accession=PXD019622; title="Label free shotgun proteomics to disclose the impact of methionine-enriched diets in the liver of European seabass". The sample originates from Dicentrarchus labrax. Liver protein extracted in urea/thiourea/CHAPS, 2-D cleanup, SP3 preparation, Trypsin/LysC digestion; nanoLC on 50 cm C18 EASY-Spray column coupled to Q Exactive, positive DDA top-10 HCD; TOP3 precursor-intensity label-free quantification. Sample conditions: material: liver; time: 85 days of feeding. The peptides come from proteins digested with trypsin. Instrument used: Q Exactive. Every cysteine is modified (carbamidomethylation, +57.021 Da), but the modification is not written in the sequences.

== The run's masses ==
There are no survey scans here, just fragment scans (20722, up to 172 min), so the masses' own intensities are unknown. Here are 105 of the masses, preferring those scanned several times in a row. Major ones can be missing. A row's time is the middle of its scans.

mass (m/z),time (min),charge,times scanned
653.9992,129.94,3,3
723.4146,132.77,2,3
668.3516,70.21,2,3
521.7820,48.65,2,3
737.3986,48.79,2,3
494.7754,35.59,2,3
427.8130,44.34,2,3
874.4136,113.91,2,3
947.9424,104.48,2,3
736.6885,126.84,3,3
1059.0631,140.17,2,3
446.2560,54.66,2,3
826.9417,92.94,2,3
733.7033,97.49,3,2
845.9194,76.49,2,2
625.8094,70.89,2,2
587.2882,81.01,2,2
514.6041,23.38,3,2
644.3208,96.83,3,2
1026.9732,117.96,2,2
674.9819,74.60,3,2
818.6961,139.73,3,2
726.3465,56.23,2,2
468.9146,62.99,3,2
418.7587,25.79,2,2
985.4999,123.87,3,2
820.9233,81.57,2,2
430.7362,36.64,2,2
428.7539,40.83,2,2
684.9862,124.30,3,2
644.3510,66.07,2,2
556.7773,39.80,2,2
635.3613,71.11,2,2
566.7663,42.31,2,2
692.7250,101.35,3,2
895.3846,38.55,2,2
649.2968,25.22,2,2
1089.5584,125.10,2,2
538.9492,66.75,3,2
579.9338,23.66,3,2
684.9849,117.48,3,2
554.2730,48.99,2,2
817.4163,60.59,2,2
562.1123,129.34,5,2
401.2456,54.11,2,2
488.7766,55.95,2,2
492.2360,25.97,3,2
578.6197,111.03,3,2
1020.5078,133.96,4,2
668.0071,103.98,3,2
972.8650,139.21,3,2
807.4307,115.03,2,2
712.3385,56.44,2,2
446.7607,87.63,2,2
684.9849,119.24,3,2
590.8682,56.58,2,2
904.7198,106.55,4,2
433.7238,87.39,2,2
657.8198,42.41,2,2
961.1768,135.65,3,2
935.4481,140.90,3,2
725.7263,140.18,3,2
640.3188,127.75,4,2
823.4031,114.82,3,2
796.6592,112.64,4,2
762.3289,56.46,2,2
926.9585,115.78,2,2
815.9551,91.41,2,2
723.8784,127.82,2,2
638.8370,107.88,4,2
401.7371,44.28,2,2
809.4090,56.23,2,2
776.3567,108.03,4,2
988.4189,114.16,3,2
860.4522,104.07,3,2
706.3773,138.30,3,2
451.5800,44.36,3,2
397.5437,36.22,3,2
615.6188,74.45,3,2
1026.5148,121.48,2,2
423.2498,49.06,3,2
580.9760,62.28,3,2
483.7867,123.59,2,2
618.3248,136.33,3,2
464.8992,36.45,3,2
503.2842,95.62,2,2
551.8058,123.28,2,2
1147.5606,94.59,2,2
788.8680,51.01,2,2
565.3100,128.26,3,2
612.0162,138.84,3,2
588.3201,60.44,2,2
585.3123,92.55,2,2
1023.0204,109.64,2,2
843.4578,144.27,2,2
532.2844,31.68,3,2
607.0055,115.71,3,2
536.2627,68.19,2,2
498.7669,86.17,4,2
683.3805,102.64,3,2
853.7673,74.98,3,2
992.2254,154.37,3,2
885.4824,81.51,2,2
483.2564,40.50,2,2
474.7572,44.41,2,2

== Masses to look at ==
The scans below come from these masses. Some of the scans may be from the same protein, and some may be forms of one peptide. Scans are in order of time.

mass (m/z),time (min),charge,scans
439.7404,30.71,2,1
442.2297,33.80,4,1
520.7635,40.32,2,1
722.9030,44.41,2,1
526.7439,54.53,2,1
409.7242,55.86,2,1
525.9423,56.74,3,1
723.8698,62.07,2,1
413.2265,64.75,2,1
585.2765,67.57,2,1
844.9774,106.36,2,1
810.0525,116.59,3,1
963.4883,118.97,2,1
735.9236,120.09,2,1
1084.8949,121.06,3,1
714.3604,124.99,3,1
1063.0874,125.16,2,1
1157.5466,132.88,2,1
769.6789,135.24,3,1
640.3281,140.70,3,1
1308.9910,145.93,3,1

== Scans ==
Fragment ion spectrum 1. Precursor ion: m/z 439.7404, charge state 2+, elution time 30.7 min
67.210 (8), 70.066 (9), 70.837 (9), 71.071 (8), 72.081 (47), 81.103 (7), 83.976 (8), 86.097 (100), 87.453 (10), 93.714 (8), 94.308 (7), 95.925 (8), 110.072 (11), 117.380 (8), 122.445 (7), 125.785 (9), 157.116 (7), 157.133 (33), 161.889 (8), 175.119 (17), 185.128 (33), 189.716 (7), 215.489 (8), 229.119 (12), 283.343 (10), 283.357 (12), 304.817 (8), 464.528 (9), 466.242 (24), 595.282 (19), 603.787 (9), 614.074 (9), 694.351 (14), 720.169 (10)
ID: LAVEYQR 0.98
Source protein: 2-oxoadipate dehydrogenase complex component E1 (A0A8C4IHJ2)
Peak assignments:
67.210 8 n/a
70.066 9 n/a
70.837 9 n/a
71.071 8 n/a
72.081 47 immonium V
81.103 7 n/a
83.976 8 n/a
86.097 100 immonium L/I
87.453 10 n/a
93.714 8 n/a
94.308 7 n/a
95.925 8 n/a
110.072 11 n/a
117.380 8 n/a
122.445 7 n/a
125.785 9 n/a
157.116 7 n/a
157.133 33 a2
161.889 8 n/a
175.119 17 y1
185.128 33 b2
189.716 7 n/a
215.489 8 n/a
229.119 12 internal-VE
283.343 10 n/a
283.357 12 n/a
304.817 8 n/a
464.528 9 n/a
466.242 24 y3
595.282 19 y4
603.787 9 n/a
614.074 9 n/a
694.351 14 y5
720.169 10 n/a

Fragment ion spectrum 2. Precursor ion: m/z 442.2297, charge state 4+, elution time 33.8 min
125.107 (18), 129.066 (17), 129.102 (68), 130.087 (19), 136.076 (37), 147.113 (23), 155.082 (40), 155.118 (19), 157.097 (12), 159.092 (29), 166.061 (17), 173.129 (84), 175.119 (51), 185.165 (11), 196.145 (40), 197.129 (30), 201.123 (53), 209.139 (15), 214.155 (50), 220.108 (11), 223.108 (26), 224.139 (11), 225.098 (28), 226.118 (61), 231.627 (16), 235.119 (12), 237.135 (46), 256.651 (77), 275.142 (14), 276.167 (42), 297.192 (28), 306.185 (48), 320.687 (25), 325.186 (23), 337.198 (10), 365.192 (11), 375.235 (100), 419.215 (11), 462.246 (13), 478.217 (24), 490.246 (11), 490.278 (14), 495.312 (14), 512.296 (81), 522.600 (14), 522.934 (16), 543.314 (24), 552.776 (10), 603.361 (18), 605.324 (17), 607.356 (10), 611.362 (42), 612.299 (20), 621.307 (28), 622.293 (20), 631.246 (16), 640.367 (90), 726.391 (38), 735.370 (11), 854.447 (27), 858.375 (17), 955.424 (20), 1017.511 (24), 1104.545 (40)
ID: LSPGAVHSYQDVHVTR 0.99
Source protein: Ubiquinol-cytochrome c reductase core protein 2b (uqcrc2b, A0A8C4GX92)
Peak assignments:
125.107 18 n/a
129.066 17 internal-GA
129.102 68 n/a
130.087 19 n/a
136.076 37 immonium Y
147.113 23 n/a
155.082 40 internal-PG
155.118 19 n/a
157.097 12 n/a
159.092 29 n/a
166.061 17 n/a
173.129 84 a2
175.119 51 y1
185.165 11 n/a
196.145 40 n/a
197.129 30 n/a
201.123 53 b2
209.139 15 internal-VH-CO
214.155 50 n/a
220.108 11 n/a
223.108 26 n/a
224.139 11 n/a
225.098 28 internal-HS
226.118 61 internal-PGA
231.627 16 n/a
235.119 12 n/a
237.135 46 internal-VH
256.651 77 y4++
275.142 14 n/a
276.167 42 y2
297.192 28 n/a
306.185 48 y5++
320.687 25 n/a
325.186 23 internal-PGAV
337.198 10 n/a
365.192 11 internal-GAVH
375.235 100 y3
419.215 11 y7-NH3++
462.246 13 internal-PGAVH
478.217 24 n/a
490.246 11 y13+++
490.278 14 n/a
495.312 14 n/a
512.296 81 y4
522.600 14 y14+++
522.934 16 y14+++ 13C
543.314 24 n/a
552.776 10 y9++
603.361 18 n/a
605.324 17 n/a
607.356 10 n/a
611.362 42 y5
612.299 20 y10-H2O++
621.307 28 y10++
622.293 20 n/a
631.246 16 n/a
640.367 90 n/a
726.391 38 y6
735.370 11 n/a
854.447 27 y7
858.375 17 n/a
955.424 20 n/a
1017.511 24 y8
1104.545 40 y9

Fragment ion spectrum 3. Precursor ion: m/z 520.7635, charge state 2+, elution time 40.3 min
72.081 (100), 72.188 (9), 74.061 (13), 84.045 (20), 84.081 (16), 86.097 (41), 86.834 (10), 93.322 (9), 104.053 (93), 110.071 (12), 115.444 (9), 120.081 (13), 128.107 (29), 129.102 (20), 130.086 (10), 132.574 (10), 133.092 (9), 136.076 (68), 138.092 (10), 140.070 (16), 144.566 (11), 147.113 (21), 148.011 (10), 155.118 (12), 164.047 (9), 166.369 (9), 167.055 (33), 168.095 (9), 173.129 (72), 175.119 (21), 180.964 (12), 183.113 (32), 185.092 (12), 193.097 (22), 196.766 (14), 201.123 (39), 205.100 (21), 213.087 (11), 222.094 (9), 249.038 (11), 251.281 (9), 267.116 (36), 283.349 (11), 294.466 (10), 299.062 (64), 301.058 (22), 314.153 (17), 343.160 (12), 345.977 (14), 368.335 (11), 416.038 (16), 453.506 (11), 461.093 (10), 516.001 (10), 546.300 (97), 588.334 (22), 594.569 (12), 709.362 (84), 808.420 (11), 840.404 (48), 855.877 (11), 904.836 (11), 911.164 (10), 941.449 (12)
ID: unidentified

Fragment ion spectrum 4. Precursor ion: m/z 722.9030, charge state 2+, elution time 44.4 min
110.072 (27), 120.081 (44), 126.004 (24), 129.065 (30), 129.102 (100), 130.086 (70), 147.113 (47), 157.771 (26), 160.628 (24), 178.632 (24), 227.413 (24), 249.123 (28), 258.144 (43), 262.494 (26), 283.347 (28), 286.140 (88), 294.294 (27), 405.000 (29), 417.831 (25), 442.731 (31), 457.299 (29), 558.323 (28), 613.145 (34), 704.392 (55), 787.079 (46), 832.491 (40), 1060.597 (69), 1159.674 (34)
ID: GDIVDIKGTGTIQK 0.90
Source protein: Large ribosomal subunit protein eL21 (rpl21, A0A8C4DNT6)
Peak assignments:
110.072 27 n/a
120.081 44 n/a
126.004 24 n/a
129.065 30 n/a
129.102 100 y1-H2O
130.086 70 y1-NH3
147.113 47 y1
157.771 26 n/a
160.628 24 n/a
178.632 24 n/a
227.413 24 n/a
249.123 28 n/a
258.144 43 a3
262.494 26 n/a
283.347 28 n/a
286.140 88 b3
294.294 27 n/a
405.000 29 n/a
417.831 25 n/a
442.731 31 n/a
457.299 29 n/a
558.323 28 n/a
613.145 34 n/a
704.392 55 y7
787.079 46 n/a
832.491 40 y8
1060.597 69 y10
1159.674 34 y11

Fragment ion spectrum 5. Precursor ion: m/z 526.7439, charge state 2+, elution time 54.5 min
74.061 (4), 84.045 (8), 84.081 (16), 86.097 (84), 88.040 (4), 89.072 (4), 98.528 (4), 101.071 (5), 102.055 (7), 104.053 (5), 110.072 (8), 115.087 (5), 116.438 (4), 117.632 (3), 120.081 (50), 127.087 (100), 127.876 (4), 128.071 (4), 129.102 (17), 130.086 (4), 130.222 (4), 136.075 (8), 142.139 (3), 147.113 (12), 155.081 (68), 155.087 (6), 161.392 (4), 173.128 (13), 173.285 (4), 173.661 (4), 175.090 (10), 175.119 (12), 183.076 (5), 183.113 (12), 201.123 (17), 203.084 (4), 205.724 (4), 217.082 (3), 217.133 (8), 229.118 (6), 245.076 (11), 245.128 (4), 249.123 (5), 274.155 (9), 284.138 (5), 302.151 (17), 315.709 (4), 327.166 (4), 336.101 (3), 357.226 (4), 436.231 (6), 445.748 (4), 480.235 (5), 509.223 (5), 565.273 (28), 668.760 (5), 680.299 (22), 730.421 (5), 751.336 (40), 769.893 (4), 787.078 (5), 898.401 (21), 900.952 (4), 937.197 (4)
ID: GPFADENFR 0.99
Source protein: Peptidyl-prolyl cis-trans isomerase (ppih, A0A8C4GL04)
Peak assignments:
74.061 4 n/a
84.045 8 immonium E-H2O
84.081 16 n/a
86.097 84 n/a
88.040 4 immonium D
89.072 4 n/a
98.528 4 n/a
101.071 5 n/a
102.055 7 immonium E
104.053 5 n/a
110.072 8 n/a
115.087 5 n/a
116.438 4 n/a
117.632 3 n/a
120.081 50 immonium F
127.087 100 a2
127.876 4 n/a
128.071 4 n/a
129.102 17 n/a
130.086 4 n/a
130.222 4 n/a
136.075 8 n/a
142.139 3 n/a
147.113 12 n/a
155.081 68 b2
155.087 6 n/a
161.392 4 n/a
173.128 13 n/a
173.285 4 n/a
173.661 4 n/a
175.090 10 n/a
175.119 12 y1
183.076 5 n/a
183.113 12 n/a
201.123 17 n/a
203.084 4 n/a
205.724 4 n/a
217.082 3 internal-DE-CO
217.133 8 internal-PF-CO
229.118 6 n/a
245.076 11 internal-DE
245.128 4 internal-PF
249.123 5 n/a
274.155 9 a3
284.138 5 b3-H2O
302.151 17 b3
315.709 4 n/a
327.166 4 n/a
336.101 3 n/a
357.226 4 n/a
436.231 6 y3
445.748 4 n/a
480.235 5 n/a
509.223 5 n/a
565.273 28 y4
668.760 5 n/a
680.299 22 y5
730.421 5 n/a
751.336 40 y6
769.893 4 n/a
787.078 5 n/a
898.401 21 y7
900.952 4 n/a
937.197 4 n/a

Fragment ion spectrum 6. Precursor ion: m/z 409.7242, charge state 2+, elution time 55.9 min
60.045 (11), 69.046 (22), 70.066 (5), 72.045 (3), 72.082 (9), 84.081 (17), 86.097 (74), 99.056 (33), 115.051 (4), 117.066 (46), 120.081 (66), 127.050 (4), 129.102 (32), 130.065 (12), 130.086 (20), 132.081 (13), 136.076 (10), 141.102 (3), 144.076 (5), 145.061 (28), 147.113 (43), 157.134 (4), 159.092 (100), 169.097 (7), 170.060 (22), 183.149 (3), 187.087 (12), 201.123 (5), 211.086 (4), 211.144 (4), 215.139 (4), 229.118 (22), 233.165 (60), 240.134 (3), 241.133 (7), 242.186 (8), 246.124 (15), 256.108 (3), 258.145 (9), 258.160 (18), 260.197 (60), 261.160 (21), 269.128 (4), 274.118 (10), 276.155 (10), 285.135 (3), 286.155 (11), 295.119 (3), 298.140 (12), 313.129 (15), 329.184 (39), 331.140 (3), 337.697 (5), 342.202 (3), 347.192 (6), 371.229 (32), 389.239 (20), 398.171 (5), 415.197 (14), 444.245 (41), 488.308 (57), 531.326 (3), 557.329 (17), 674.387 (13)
ID: GSWVELK 0.99
Source protein: Large ribosomal subunit protein eL21 (rpl21, A0A8C4DNT6)
Peak assignments:
60.045 11 immonium S
69.046 22 n/a
70.066 5 n/a
72.045 3 n/a
72.082 9 immonium V
84.081 17 immonium K-NH3
86.097 74 immonium L/I
99.056 33 n/a
115.051 4 n/a
117.066 46 a2
120.081 66 n/a
127.050 4 b2-H2O
129.102 32 y1-H2O
130.065 12 n/a
130.086 20 y1-NH3
132.081 13 n/a
136.076 10 n/a
141.102 3 n/a
144.076 5 n/a
145.061 28 b2
147.113 43 y1
157.134 4 n/a
159.092 100 immonium W
169.097 7 n/a
170.060 22 n/a
183.149 3 n/a
187.087 12 n/a
201.123 5 internal-VE-CO
211.086 4 n/a
211.144 4 n/a
215.139 4 n/a
229.118 22 internal-VE
233.165 60 n/a
240.134 3 n/a
241.133 7 n/a
242.186 8 y2-H2O
246.124 15 internal-SW-CO
256.108 3 internal-SW-H2O
258.145 9 n/a
258.160 18 internal-WV-CO
260.197 60 y2
261.160 21 n/a
269.128 4 n/a
274.118 10 internal-SW
276.155 10 n/a
285.135 3 n/a
286.155 11 internal-WV
295.119 3 n/a
298.140 12 n/a
313.129 15 b3-H2O
329.184 39 y5-NH3++
331.140 3 b3
337.697 5 y5++
342.202 3 internal-VEL
347.192 6 n/a
371.229 32 y3-H2O
389.239 20 y3
398.171 5 n/a
415.197 14 internal-WVE
444.245 41 n/a
488.308 57 y4
531.326 3 n/a
557.329 17 n/a
674.387 13 y5

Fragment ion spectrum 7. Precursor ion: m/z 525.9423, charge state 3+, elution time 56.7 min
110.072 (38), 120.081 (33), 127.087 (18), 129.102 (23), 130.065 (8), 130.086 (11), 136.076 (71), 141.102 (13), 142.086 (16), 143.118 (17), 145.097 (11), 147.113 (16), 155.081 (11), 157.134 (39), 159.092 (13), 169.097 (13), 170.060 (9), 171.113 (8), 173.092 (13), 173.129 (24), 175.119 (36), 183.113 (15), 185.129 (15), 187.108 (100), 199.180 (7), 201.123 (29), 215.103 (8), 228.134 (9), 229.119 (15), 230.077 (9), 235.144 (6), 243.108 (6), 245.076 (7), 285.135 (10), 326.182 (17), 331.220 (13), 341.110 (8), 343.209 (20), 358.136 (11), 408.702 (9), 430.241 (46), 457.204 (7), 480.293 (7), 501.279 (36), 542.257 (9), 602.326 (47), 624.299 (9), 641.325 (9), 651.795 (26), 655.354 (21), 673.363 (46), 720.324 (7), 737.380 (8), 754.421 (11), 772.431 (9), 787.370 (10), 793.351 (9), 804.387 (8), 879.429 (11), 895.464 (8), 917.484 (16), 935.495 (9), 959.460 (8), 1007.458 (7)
ID: ALDNQVYVATASPAR 0.99
Source protein: omega-amidase (A0A8P4GG50)
Peak assignments:
110.072 38 n/a
120.081 33 n/a
127.087 18 n/a
129.102 23 n/a
130.065 8 n/a
130.086 11 n/a
136.076 71 immonium Y
141.102 13 internal-PA-CO
142.086 16 n/a
143.118 17 internal-VA-CO
145.097 11 internal-AT-CO
147.113 16 n/a
155.081 11 internal-AT-H2O
157.134 39 a2
159.092 13 n/a
169.097 13 internal-PA
170.060 9 n/a
171.113 8 internal-VA
173.092 13 internal-AT
173.129 24 n/a
175.119 36 y1
183.113 15 n/a
185.129 15 b2
187.108 100 n/a
199.180 7 n/a
201.123 29 internal-LD-CO
215.103 8 n/a
228.134 9 internal-QV
229.119 15 internal-LD
230.077 9 internal-DN
235.144 6 n/a
243.108 6 internal-NQ
245.076 7 n/a
285.135 10 n/a
326.182 17 y3-NH3
331.220 13 n/a
341.110 8 n/a
343.209 20 y3
358.136 11 internal-DNQ
408.702 9 n/a
430.241 46 y4
457.204 7 internal-DNQV
480.293 7 n/a
501.279 36 y5
542.257 9 b5
602.326 47 y6
624.299 9 b6-NH3
641.325 9 b6
651.795 26 n/a
655.354 21 y7-H2O
673.363 46 y7
720.324 7 n/a
737.380 8 n/a
754.421 11 y8-H2O
772.431 9 y8
787.370 10 n/a
793.351 9 n/a
804.387 8 b7
879.429 11 n/a
895.464 8 n/a
917.484 16 y9-H2O
935.495 9 y9
959.460 8 n/a
1007.458 7 n/a

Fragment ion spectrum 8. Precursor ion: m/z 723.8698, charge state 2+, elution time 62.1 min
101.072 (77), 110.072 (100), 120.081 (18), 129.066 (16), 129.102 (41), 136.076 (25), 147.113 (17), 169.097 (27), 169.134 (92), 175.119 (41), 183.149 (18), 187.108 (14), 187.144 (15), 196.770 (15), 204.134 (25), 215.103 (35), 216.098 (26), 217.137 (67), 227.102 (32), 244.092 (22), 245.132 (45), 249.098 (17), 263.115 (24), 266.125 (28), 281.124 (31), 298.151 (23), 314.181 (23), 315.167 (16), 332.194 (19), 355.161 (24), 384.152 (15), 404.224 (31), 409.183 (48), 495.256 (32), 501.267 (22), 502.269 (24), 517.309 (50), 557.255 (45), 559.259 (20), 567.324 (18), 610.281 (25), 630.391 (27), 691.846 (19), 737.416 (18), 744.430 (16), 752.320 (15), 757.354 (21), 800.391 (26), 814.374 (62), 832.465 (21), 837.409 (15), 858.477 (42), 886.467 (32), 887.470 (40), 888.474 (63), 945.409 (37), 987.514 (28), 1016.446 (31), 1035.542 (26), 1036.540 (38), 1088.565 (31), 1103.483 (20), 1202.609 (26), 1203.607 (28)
ID: LMNTENNLLQTR 0.99
Source protein: DEP domain containing MTOR-interacting protein (deptor, A0A8C4DXV0)
Peak assignments:
101.072 77 immonium Q
110.072 100 n/a
120.081 18 n/a
129.066 16 n/a
129.102 41 n/a
136.076 25 n/a
147.113 17 n/a
169.097 27 n/a
169.134 92 n/a
175.119 41 y1
183.149 18 n/a
187.108 14 n/a
187.144 15 n/a
196.770 15 n/a
204.134 25 n/a
215.103 35 n/a
216.098 26 n/a
217.137 67 a2
227.102 32 n/a
244.092 22 n/a
245.132 45 b2
249.098 17 n/a
263.115 24 n/a
266.125 28 n/a
281.124 31 n/a
298.151 23 n/a
314.181 23 n/a
315.167 16 n/a
332.194 19 n/a
355.161 24 n/a
384.152 15 n/a
404.224 31 y3
409.183 48 n/a
495.256 32 n/a
501.267 22 n/a
502.269 24 n/a
517.309 50 y4
557.255 45 n/a
559.259 20 n/a
567.324 18 n/a
610.281 25 n/a
630.391 27 y5
691.846 19 n/a
737.416 18 n/a
744.430 16 y6
752.320 15 n/a
757.354 21 n/a
800.391 26 n/a
814.374 62 n/a
832.465 21 n/a
837.409 15 n/a
858.477 42 y7
886.467 32 n/a
887.470 40 n/a
888.474 63 n/a
945.409 37 n/a
987.514 28 y8
1016.446 31 n/a
1035.542 26 n/a
1036.540 38 n/a
1088.565 31 y9
1103.483 20 n/a
1202.609 26 y10
1203.607 28 y10 13C

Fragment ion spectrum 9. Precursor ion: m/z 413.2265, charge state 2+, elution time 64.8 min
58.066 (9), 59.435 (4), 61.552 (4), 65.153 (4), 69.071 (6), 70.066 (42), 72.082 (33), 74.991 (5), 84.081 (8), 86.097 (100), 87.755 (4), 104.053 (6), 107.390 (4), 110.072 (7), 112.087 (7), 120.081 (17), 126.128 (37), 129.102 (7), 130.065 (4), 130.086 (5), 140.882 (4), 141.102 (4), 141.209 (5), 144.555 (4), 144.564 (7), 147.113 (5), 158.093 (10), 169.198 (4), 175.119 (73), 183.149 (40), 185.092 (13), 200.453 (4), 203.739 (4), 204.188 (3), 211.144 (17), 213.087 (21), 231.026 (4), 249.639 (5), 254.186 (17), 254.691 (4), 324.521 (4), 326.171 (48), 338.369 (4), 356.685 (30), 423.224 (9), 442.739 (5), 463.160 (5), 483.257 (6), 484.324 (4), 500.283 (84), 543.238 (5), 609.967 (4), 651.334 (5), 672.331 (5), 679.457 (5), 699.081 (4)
ID: not identified

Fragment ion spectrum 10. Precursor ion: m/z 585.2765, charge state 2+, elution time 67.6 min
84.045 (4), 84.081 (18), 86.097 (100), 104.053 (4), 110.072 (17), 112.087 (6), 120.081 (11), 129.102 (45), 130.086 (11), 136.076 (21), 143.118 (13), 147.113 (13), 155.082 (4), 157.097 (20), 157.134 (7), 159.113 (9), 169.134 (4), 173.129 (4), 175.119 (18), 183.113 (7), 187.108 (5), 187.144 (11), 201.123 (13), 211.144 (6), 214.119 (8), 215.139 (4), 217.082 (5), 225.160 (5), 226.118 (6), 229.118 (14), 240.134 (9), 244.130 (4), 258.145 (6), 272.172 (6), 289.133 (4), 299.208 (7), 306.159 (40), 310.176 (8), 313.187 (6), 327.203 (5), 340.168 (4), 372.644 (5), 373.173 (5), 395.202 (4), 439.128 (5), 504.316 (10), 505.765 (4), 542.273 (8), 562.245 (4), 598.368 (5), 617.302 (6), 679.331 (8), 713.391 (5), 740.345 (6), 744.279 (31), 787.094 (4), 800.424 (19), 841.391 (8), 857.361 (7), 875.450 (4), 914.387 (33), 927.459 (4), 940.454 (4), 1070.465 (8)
ID: VGVGICYDMR 0.99
Source protein: omega-amidase (A0A8P4GG50)
Peak assignments:
84.045 4 n/a
84.081 18 n/a
86.097 100 immonium L/I
104.053 4 immonium M
110.072 17 n/a
112.087 6 immonium R-NH3
120.081 11 n/a
129.102 45 a2
130.086 11 n/a
136.076 21 immonium Y
143.118 13 n/a
147.113 13 n/a
155.082 4 n/a
157.097 20 b2
157.134 7 n/a
159.113 9 n/a
169.134 4 n/a
173.129 4 n/a
175.119 18 y1
183.113 7 n/a
187.108 5 n/a
187.144 11 n/a
201.123 13 n/a
211.144 6 n/a
214.119 8 internal-GVG
215.139 4 n/a
217.082 5 n/a
225.160 5 n/a
226.118 6 n/a
229.118 14 n/a
240.134 9 n/a
244.130 4 n/a
258.145 6 n/a
272.172 6 n/a
289.133 4 y2-NH3
299.208 7 n/a
306.159 40 y2
310.176 8 n/a
313.187 6 b4
327.203 5 internal-GVGI
340.168 4 n/a
372.644 5 y5++
373.173 5 n/a
395.202 4 n/a
439.128 5 internal-CYD
504.316 10 n/a
505.765 4 n/a
542.273 8 n/a
562.245 4 n/a
598.368 5 n/a
617.302 6 n/a
679.331 8 n/a
713.391 5 n/a
740.345 6 n/a
744.279 31 y5
787.094 4 n/a
800.424 19 n/a
841.391 8 n/a
857.361 7 y6
875.450 4 n/a
914.387 33 y7
927.459 4 n/a
940.454 4 n/a
1070.465 8 n/a

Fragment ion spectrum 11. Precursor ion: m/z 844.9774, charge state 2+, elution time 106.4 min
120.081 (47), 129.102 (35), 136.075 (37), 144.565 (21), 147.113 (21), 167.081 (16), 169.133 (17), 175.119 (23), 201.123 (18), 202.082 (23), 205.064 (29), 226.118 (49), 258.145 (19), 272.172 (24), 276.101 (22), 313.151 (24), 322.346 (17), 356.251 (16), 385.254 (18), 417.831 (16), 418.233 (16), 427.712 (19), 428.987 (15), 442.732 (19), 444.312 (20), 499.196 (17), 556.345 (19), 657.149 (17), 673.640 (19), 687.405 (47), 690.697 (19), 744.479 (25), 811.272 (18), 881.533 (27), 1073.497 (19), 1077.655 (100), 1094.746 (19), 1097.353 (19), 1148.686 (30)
ID: unknown

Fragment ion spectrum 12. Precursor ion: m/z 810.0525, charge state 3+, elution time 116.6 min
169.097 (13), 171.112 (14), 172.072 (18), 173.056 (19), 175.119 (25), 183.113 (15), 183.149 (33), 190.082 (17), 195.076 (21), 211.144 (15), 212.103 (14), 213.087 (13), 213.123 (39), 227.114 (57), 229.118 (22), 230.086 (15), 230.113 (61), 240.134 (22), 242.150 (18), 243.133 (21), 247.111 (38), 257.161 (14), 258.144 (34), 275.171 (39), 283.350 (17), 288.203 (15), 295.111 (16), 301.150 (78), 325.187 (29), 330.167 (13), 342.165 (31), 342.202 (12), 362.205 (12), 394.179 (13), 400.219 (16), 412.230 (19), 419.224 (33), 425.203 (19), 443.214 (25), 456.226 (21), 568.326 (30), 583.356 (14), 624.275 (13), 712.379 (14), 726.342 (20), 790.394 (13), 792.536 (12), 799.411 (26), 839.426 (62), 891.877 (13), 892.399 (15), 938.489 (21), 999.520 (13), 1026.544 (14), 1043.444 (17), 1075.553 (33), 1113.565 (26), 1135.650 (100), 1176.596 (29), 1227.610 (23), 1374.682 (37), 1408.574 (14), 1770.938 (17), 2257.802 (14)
ID: TQAVIDQSDMYTHVLSSFTER 0.90
Source protein: Mic1 domain-containing protein (rmc1, A0A8C4NRW8)
Peak assignments:
169.097 13 n/a
171.112 14 n/a
172.072 18 n/a
173.056 19 n/a
175.119 25 y1
183.113 15 n/a
183.149 33 n/a
190.082 17 n/a
195.076 21 n/a
211.144 15 n/a
212.103 14 b2-H2O
213.087 13 b2-NH3
213.123 39 n/a
227.114 57 n/a
229.118 22 n/a
230.086 15 n/a
230.113 61 b2
240.134 22 n/a
242.150 18 n/a
243.133 21 n/a
247.111 38 n/a
257.161 14 n/a
258.144 34 n/a
275.171 39 n/a
283.350 17 n/a
288.203 15 n/a
295.111 16 n/a
301.150 78 b3
325.187 29 n/a
330.167 13 n/a
342.165 31 n/a
342.202 12 n/a
362.205 12 n/a
394.179 13 n/a
400.219 16 b4
412.230 19 n/a
419.224 33 n/a
425.203 19 n/a
443.214 25 n/a
456.226 21 n/a
568.326 30 n/a
583.356 14 n/a
624.275 13 n/a
712.379 14 n/a
726.342 20 y6
790.394 13 n/a
792.536 12 n/a
799.411 26 n/a
839.426 62 y7
891.877 13 n/a
892.399 15 y15-NH3++
938.489 21 y8
999.520 13 n/a
1026.544 14 n/a
1043.444 17 n/a
1075.553 33 y9
1113.565 26 n/a
1135.650 100 n/a
1176.596 29 y10
1227.610 23 n/a
1374.682 37 n/a
1408.574 14 n/a
1770.938 17 n/a
2257.802 14 n/a

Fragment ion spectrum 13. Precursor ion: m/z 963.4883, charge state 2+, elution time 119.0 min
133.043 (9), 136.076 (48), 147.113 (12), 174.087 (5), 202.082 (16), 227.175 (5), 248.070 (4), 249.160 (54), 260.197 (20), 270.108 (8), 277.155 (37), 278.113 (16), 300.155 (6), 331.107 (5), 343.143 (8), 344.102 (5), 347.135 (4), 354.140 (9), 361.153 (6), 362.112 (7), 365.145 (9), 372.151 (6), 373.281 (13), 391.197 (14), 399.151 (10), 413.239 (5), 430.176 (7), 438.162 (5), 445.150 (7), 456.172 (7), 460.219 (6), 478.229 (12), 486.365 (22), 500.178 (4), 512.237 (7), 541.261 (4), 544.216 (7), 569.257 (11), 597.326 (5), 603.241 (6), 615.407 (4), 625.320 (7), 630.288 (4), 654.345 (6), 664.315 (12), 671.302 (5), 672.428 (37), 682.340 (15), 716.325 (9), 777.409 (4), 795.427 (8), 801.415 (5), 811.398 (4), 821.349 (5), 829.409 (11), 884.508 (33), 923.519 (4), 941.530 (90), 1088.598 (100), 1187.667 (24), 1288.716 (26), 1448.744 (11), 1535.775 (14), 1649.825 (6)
ID: LYNSCTVFGPDGELLLK 0.99
Source protein: omega-amidase (A0A8P4GG50)
Peak assignments:
133.043 9 immonium C(cam)
136.076 48 immonium Y
147.113 12 y1
174.087 5 internal-NS-CO
202.082 16 internal-NS
227.175 5 internal-LL
248.070 4 internal-SC
249.160 54 a2
260.197 20 y2
270.108 8 internal-GPD
277.155 37 b2
278.113 16 internal-YN
300.155 6 internal-GEL
331.107 5 n/a
343.143 8 internal-CTV-H2O
344.102 5 internal-NSC-H2O
347.135 4 internal-YNS-H2O
354.140 9 n/a
361.153 6 internal-CTV
362.112 7 internal-NSC
365.145 9 internal-YNS
372.151 6 n/a
373.281 13 y3
391.197 14 b3
399.151 10 internal-PDGE
413.239 5 internal-GELL
430.176 7 n/a
438.162 5 n/a
445.150 7 n/a
456.172 7 n/a
460.219 6 b4-H2O
478.229 12 b4
486.365 22 y4
500.178 4 n/a
512.237 7 internal-PDGEL
541.261 4 n/a
544.216 7 n/a
569.257 11 n/a
597.326 5 n/a
603.241 6 n/a
615.407 4 y5
625.320 7 internal-PDGELL
630.288 4 n/a
654.345 6 n/a
664.315 12 n/a
671.302 5 n/a
672.428 37 y6
682.340 15 n/a
716.325 9 n/a
777.409 4 n/a
795.427 8 n/a
801.415 5 n/a
811.398 4 n/a
821.349 5 b7-NH3
829.409 11 n/a
884.508 33 y8
923.519 4 y9-H2O
941.530 90 y9
1088.598 100 y10
1187.667 24 y11
1288.716 26 y12
1448.744 11 y13
1535.775 14 y14
1649.825 6 y15

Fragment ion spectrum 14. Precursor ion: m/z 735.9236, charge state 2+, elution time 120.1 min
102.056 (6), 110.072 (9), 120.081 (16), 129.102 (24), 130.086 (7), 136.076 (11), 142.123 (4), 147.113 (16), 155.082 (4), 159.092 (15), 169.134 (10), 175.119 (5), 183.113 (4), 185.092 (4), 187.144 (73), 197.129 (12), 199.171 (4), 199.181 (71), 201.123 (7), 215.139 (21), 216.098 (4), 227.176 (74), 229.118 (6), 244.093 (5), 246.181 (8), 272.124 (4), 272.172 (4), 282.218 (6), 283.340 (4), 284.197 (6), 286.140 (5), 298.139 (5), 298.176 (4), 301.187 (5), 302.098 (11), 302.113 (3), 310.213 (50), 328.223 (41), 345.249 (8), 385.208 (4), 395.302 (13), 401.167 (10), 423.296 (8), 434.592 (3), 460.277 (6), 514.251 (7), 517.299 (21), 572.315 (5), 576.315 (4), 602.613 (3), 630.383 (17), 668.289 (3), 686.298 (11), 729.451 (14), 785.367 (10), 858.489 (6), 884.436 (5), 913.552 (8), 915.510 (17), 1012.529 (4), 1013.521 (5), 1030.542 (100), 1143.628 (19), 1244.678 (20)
ID: unidentified

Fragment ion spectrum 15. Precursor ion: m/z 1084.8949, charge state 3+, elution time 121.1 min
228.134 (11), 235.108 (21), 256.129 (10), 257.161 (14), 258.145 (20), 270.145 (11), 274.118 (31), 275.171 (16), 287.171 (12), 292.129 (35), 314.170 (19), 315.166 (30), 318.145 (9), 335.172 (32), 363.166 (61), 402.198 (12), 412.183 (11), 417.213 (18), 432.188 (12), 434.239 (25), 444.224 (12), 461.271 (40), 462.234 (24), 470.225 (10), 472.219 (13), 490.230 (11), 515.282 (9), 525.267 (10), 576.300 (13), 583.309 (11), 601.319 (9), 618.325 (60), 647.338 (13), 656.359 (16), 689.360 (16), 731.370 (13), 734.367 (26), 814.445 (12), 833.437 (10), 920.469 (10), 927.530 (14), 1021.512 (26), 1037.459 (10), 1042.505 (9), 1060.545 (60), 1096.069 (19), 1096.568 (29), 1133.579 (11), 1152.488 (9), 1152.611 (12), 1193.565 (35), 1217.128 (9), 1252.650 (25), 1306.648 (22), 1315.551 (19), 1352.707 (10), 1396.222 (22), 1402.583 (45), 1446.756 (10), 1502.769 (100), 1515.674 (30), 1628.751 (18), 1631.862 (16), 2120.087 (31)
ID: FSGAVSSLAELAPGTSFKPVLGDTSVSADSVQK 0.99
Source protein: 2-oxoadipate dehydrogenase complex component E1 (A0A8C4IHJ2)
Peak assignments:
228.134 11 internal-VQ
235.108 21 b2
256.129 10 internal-PGT
257.161 14 y2-H2O
258.145 20 y2-NH3
270.145 11 n/a
274.118 31 b3-H2O
275.171 16 y2
287.171 12 n/a
292.129 35 b3
314.170 19 internal-LAE
315.166 30 y6-H2O++
318.145 9 n/a
335.172 32 a4
363.166 61 b4
402.198 12 n/a
412.183 11 n/a
417.213 18 n/a
432.188 12 n/a
434.239 25 a5
444.224 12 b5-H2O
461.271 40 y4
462.234 24 b5
470.225 10 n/a
472.219 13 n/a
490.230 11 internal-PGTSF
515.282 9 n/a
525.267 10 n/a
576.300 13 y5
583.309 11 internal-PVLGDT
601.319 9 n/a
618.325 60 internal-PGTSFK
647.338 13 y6
656.359 16 n/a
689.360 16 n/a
731.370 13 b8-H2O
734.367 26 y7
814.445 12 n/a
833.437 10 y8
920.469 10 y9
927.530 14 n/a
1021.512 26 y10
1037.459 10 n/a
1042.505 9 n/a
1060.545 60 y21++
1096.069 19 y22++
1096.568 29 y22++ 13C
1133.579 11 b12
1152.488 9 n/a
1152.611 12 y23++
1193.565 35 y12
1217.128 9 y24++
1252.650 25 y25++
1306.648 22 y13
1315.551 19 n/a
1352.707 10 y27++
1396.222 22 y28++
1402.583 45 n/a
1446.756 10 n/a
1502.769 100 y15
1515.674 30 n/a
1628.751 18 n/a
1631.862 16 n/a
2120.087 31 y21

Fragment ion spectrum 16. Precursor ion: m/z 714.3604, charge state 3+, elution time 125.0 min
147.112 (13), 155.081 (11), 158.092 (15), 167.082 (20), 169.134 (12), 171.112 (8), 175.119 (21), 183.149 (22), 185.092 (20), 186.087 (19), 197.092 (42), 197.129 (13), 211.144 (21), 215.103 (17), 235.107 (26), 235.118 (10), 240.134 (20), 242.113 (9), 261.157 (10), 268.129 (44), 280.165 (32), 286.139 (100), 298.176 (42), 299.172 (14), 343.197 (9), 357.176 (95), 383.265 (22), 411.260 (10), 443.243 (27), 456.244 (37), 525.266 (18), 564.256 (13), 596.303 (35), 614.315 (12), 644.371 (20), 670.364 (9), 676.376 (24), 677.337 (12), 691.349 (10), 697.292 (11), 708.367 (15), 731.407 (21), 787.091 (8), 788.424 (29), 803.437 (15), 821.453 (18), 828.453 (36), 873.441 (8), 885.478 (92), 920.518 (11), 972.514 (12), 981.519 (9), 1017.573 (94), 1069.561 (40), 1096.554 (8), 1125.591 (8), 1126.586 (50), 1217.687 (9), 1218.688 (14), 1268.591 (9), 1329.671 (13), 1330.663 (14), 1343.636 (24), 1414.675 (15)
ID: [Acetyl]-ATAAVSALAGCGPSPGSGAELVR 0.99
Source protein: Mitogen-activated protein kinase (mapk1, A0A8C4IJE7)
Peak assignments:
147.112 13 n/a
155.081 11 internal-GP
158.092 15 y1-NH3
167.082 20 internal-PS-H2O
169.134 12 n/a
171.112 8 internal-AV
175.119 21 y1
183.149 22 n/a
185.092 20 internal-PS
186.087 19 n/a
197.092 42 b2-H2O
197.129 13 n/a
211.144 21 n/a
215.103 17 b2
235.107 26 n/a
235.118 10 n/a
240.134 20 n/a
242.113 9 internal-GPS
261.157 10 n/a
268.129 44 b3-H2O
280.165 32 n/a
286.139 100 b3
298.176 42 n/a
299.172 14 n/a
343.197 9 internal-TAAV
357.176 95 b4
383.265 22 n/a
411.260 10 n/a
443.243 27 y9++
456.244 37 b5
525.266 18 b6-H2O
564.256 13 n/a
596.303 35 b7-H2O
614.315 12 b7
644.371 20 y6
670.364 9 n/a
676.376 24 n/a
677.337 12 n/a
691.349 10 n/a
697.292 11 n/a
708.367 15 n/a
731.407 21 y7
787.091 8 n/a
788.424 29 y8
803.437 15 n/a
821.453 18 n/a
828.453 36 n/a
873.441 8 n/a
885.478 92 y9
920.518 11 n/a
972.514 12 y10
981.519 9 n/a
1017.573 94 n/a
1069.561 40 y11
1096.554 8 n/a
1125.591 8 n/a
1126.586 50 y12
1217.687 9 n/a
1218.688 14 n/a
1268.591 9 n/a
1329.671 13 n/a
1330.663 14 n/a
1343.636 24 y14
1414.675 15 y15

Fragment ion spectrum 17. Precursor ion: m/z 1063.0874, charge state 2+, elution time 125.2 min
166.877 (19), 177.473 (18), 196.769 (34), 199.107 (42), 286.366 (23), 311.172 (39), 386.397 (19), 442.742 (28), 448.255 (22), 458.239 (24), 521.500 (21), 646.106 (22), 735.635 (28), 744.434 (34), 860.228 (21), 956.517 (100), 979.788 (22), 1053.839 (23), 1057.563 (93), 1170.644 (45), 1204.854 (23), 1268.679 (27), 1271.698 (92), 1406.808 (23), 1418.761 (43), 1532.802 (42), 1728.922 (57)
ID: VVPTPVNFTITPDTLQNIR 0.90
Source protein: Vacuolar protein sorting-associated protein 26C (vps26c, A0A8C4GVZ5)
Peak assignments:
166.877 19 n/a
177.473 18 n/a
196.769 34 n/a
199.107 42 internal-PT
286.366 23 n/a
311.172 39 internal-PVN
386.397 19 n/a
442.742 28 n/a
448.255 22 n/a
458.239 24 internal-PVNF
521.500 21 n/a
646.106 22 n/a
735.635 28 n/a
744.434 34 y6
860.228 21 n/a
956.517 100 y8
979.788 22 n/a
1053.839 23 n/a
1057.563 93 y9
1170.644 45 y10
1204.854 23 n/a
1268.679 27 n/a
1271.698 92 y11
1406.808 23 n/a
1418.761 43 y12
1532.802 42 y13
1728.922 57 y15

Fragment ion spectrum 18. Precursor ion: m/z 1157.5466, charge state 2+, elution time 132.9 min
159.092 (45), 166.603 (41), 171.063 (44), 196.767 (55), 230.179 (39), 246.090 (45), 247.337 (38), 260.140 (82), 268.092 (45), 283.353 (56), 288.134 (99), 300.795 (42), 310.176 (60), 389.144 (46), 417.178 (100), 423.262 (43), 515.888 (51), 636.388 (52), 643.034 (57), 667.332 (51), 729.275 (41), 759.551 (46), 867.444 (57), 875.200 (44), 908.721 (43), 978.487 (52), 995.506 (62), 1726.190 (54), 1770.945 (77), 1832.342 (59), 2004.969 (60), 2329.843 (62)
ID: TWELTNSMQEVQSIDEIYK 0.90
Source protein: COP9 signalosome complex subunit 5 (COPS5, E6ZIP7)
Peak assignments:
159.092 45 immonium W
166.603 41 n/a
171.063 44 n/a
196.767 55 n/a
230.179 39 n/a
246.090 45 n/a
247.337 38 n/a
260.140 82 a2
268.092 45 n/a
283.353 56 n/a
288.134 99 b2
300.795 42 n/a
310.176 60 y2
389.144 46 n/a
417.178 100 b3
423.262 43 y3
515.888 51 n/a
636.388 52 n/a
643.034 57 n/a
667.332 51 y5
729.275 41 n/a
759.551 46 n/a
867.444 57 y7
875.200 44 n/a
908.721 43 n/a
978.487 52 y8-NH3
995.506 62 y8
1726.190 54 n/a
1770.945 77 n/a
1832.342 59 n/a
2004.969 60 n/a
2329.843 62 n/a

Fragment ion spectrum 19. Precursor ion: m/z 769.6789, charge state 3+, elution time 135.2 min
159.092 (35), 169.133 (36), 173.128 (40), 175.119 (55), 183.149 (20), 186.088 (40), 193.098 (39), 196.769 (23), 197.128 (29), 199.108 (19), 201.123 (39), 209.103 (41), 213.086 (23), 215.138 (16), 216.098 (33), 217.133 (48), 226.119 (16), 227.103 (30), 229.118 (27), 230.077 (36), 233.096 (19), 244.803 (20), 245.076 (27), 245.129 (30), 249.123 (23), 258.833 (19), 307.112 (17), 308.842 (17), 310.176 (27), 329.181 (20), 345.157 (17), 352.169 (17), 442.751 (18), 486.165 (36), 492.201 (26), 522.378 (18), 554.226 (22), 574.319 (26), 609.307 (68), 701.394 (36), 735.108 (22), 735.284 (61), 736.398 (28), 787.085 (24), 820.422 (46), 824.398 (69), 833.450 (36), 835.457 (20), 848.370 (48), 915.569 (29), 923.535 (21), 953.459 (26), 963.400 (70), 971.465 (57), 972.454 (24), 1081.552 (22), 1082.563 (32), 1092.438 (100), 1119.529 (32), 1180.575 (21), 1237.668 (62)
ID: [Gln->pyro-Glu]-QWGHNELDEPFFTNPAMYK 0.99
Source protein: 2-oxoadipate dehydrogenase complex component E1 (A0A8C4IHJ2)
Peak assignments:
159.092 35 immonium W
169.133 36 n/a
173.128 40 n/a
175.119 55 n/a
183.149 20 n/a
186.088 40 n/a
193.098 39 n/a
196.769 23 n/a
197.128 29 n/a
199.108 19 n/a
201.123 39 n/a
209.103 41 n/a
213.086 23 n/a
215.138 16 n/a
216.098 33 n/a
217.133 48 n/a
226.119 16 n/a
227.103 30 n/a
229.118 27 n/a
230.077 36 n/a
233.096 19 n/a
244.803 20 n/a
245.076 27 n/a
245.129 30 n/a
249.123 23 n/a
258.833 19 n/a
307.112 17 n/a
308.842 17 n/a
310.176 27 y2
329.181 20 n/a
345.157 17 n/a
352.169 17 n/a
442.751 18 n/a
486.165 36 n/a
492.201 26 b4
522.378 18 n/a
554.226 22 n/a
574.319 26 n/a
609.307 68 y5
701.394 36 n/a
735.108 22 n/a
735.284 61 b6
736.398 28 n/a
787.085 24 n/a
820.422 46 n/a
824.398 69 y7
833.450 36 n/a
835.457 20 n/a
848.370 48 b7
915.569 29 n/a
923.535 21 n/a
953.459 26 y8-H2O
963.400 70 b8
971.465 57 y8
972.454 24 n/a
1081.552 22 n/a
1082.563 32 n/a
1092.438 100 b9
1119.529 32 n/a
1180.575 21 n/a
1237.668 62 n/a

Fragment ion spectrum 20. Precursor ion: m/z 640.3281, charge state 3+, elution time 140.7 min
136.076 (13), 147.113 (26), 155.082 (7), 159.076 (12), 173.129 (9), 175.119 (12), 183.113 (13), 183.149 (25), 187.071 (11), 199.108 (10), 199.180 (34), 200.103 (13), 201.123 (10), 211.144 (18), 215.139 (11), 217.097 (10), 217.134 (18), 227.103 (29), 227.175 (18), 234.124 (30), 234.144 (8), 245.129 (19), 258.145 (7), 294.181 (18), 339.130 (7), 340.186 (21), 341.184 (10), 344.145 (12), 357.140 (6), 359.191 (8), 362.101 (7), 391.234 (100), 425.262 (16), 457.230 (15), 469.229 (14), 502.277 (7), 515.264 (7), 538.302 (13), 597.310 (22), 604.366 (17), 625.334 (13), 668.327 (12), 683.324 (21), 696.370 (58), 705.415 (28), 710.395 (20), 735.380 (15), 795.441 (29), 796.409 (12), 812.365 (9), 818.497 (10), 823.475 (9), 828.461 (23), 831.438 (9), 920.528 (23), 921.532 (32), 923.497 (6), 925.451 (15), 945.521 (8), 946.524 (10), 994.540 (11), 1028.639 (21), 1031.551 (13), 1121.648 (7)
ID: LLDDPELEAQVASFPFK 0.90
Source protein: Serpin domain-containing protein (serpinf2a, A0A8C4DNB5)
Peak assignments:
136.076 13 n/a
147.113 26 y1
155.082 7 n/a
159.076 12 n/a
173.129 9 n/a
175.119 12 n/a
183.113 13 n/a
183.149 25 n/a
187.071 11 n/a
199.108 10 n/a
199.180 34 a2
200.103 13 n/a
201.123 10 n/a
211.144 18 n/a
215.139 11 n/a
217.097 10 n/a
217.134 18 n/a
227.103 29 n/a
227.175 18 b2
234.124 30 n/a
234.144 8 n/a
245.129 19 n/a
258.145 7 internal-VAS
294.181 18 y2
339.130 7 n/a
340.186 21 internal-PEL
341.184 10 n/a
344.145 12 internal-LDD
357.140 6 n/a
359.191 8 n/a
362.101 7 n/a
391.234 100 y3
425.262 16 n/a
457.230 15 b4
469.229 14 internal-PELE
502.277 7 n/a
515.264 7 n/a
538.302 13 y4
597.310 22 n/a
604.366 17 n/a
625.334 13 y5
668.327 12 internal-PELEAQ
683.324 21 b6
696.370 58 y6
705.415 28 n/a
710.395 20 n/a
735.380 15 n/a
795.441 29 y7
796.409 12 b7
812.365 9 n/a
818.497 10 n/a
823.475 9 n/a
828.461 23 n/a
831.438 9 n/a
920.528 23 n/a
921.532 32 n/a
923.497 6 y8
925.451 15 b8
945.521 8 n/a
946.524 10 n/a
994.540 11 y9
1028.639 21 n/a
1031.551 13 n/a
1121.648 7 n/a
Probable co-eluting peptide: NFPPGPWSLPLIGDLHR (3+), giving 175.119 is y1, 425.262 is y3, 597.310 is y5, 710.395 is y6, 823.475 is y7, 920.528 is y8

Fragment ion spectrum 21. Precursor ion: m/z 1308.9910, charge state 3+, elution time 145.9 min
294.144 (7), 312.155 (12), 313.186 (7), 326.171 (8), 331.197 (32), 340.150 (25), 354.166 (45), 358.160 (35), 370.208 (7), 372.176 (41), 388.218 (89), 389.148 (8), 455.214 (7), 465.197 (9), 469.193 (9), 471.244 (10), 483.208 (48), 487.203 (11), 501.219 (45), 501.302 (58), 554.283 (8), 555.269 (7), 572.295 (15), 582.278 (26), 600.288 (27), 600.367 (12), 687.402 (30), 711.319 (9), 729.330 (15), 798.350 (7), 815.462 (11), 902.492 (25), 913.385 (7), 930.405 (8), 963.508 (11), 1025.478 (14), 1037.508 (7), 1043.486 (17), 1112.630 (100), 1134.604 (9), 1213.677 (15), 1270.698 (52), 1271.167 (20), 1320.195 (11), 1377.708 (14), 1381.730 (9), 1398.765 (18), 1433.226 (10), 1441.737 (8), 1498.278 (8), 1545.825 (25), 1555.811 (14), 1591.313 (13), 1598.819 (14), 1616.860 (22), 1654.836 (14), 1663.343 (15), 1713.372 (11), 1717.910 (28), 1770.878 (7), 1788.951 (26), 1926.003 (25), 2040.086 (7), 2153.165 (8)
ID: ELEEVESNLQDVCLDLLHATAFQGTPLSQSVLGPSK 0.99
Source protein: Mitochondrial-processing peptidase subunit beta (QCR1, E6ZFV8)
Peak assignments:
294.144 7 n/a
312.155 12 n/a
313.186 7 y3-H2O
326.171 8 n/a
331.197 32 y3
340.150 25 internal-EEV-H2O
354.166 45 b3-H2O
358.160 35 internal-EEV
370.208 7 y4-H2O
372.176 41 b3
388.218 89 y4
389.148 8 internal-CLD
455.214 7 n/a
465.197 9 n/a
469.193 9 n/a
471.244 10 internal-LEEV
483.208 48 b4-H2O
487.203 11 internal-EEVE
501.219 45 b4
501.302 58 y5
554.283 8 n/a
555.269 7 n/a
572.295 15 a5
582.278 26 b5-H2O
600.288 27 b5
600.367 12 y6
687.402 30 y7
711.319 9 b6-H2O
729.330 15 b6
798.350 7 b7-H2O
815.462 11 y8
902.492 25 y9
913.385 7 b8-NH3
930.405 8 b8
963.508 11 y19++
1025.478 14 b9-H2O
1037.508 7 n/a
1043.486 17 b9
1112.630 100 y11
1134.604 9 n/a
1213.677 15 y12
1270.698 52 y13
1271.167 20 n/a
1320.195 11 y25++
1377.708 14 y26++
1381.730 9 y14-NH3
1398.765 18 y14
1433.226 10 y27-NH3++
1441.737 8 y27++
1498.278 8 y28++
1545.825 25 y15
1555.811 14 n/a
1591.313 13 n/a
1598.819 14 y30++
1616.860 22 y16
1654.836 14 y31-NH3++
1663.343 15 y31++
1713.372 11 n/a
1717.910 28 y17
1770.878 7 n/a
1788.951 26 y18
1926.003 25 y19
2040.086 7 n/a
2153.165 8 n/a

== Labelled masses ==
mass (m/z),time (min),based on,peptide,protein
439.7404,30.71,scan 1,LAVEYQR,2-oxoadipate dehydrogenase complex component E1 (A0A8C4IHJ2)
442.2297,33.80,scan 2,LSPGAVHSYQDVHVTR,uqcrc2b
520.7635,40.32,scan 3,unassigned,-
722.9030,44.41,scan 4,GDIVDIKGTGTIQK,rpl21
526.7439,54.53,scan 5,GPFADENFR,ppih
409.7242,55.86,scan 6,GSWVELK,rpl21
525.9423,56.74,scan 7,ALDNQVYVATASPAR,omega-amidase (A0A8P4GG50)
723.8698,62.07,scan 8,LMNTENNLLQTR,deptor
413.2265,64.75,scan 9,unassigned,-
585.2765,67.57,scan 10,VGVGICYDMR,omega-amidase (A0A8P4GG50)
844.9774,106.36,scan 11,unassigned,-
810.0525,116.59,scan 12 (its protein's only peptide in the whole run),TQAVIDQSDMYTHVLSSFTER,rmc1 (rests on one peptide)
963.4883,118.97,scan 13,LYNSCTVFGPDGELLLK,omega-amidase (A0A8P4GG50)
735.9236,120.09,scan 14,unassigned,-
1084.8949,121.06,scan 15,FSGAVSSLAELAPGTSFKPVLGDTSVSADSVQK,2-oxoadipate dehydrogenase complex component E1 (A0A8C4IHJ2)
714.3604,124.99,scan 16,[Acetyl]-ATAAVSALAGCGPSPGSGAELVR,mapk1
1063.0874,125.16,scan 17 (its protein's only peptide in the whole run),VVPTPVNFTITPDTLQNIR,vps26c (rests on one peptide)
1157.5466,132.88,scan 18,TWELTNSMQEVQSIDEIYK,COPS5
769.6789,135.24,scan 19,[Gln->pyro-Glu]-QWGHNELDEPFFTNPAMYK,2-oxoadipate dehydrogenase complex component E1 (A0A8C4IHJ2)
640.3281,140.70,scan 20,LLDDPELEAQVASFPFK,serpinf2a
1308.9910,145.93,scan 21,ELEEVESNLQDVCLDLLHATAFQGTPLSQSVLGPSK,QCR1

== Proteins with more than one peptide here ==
- Scans 1, 15 and 19: 3 peptides of 2-oxoadipate dehydrogenase complex component E1 (A0A8C4IHJ2). These scans cover residues 418-424, 439-457 and 779-811 of its 925 residues.
- Scans 4 and 6: 2 peptides of Large ribosomal subunit protein eL21 (rpl21, A0A8C4DNT6). These scans cover residues 37-50 and 123-129 of its 160 residues.
- Scans 7, 10 and 13: 3 peptides of omega-amidase (A0A8P4GG50). These scans cover residues 110-126, 165-174 and 213-227 of its 296 residues.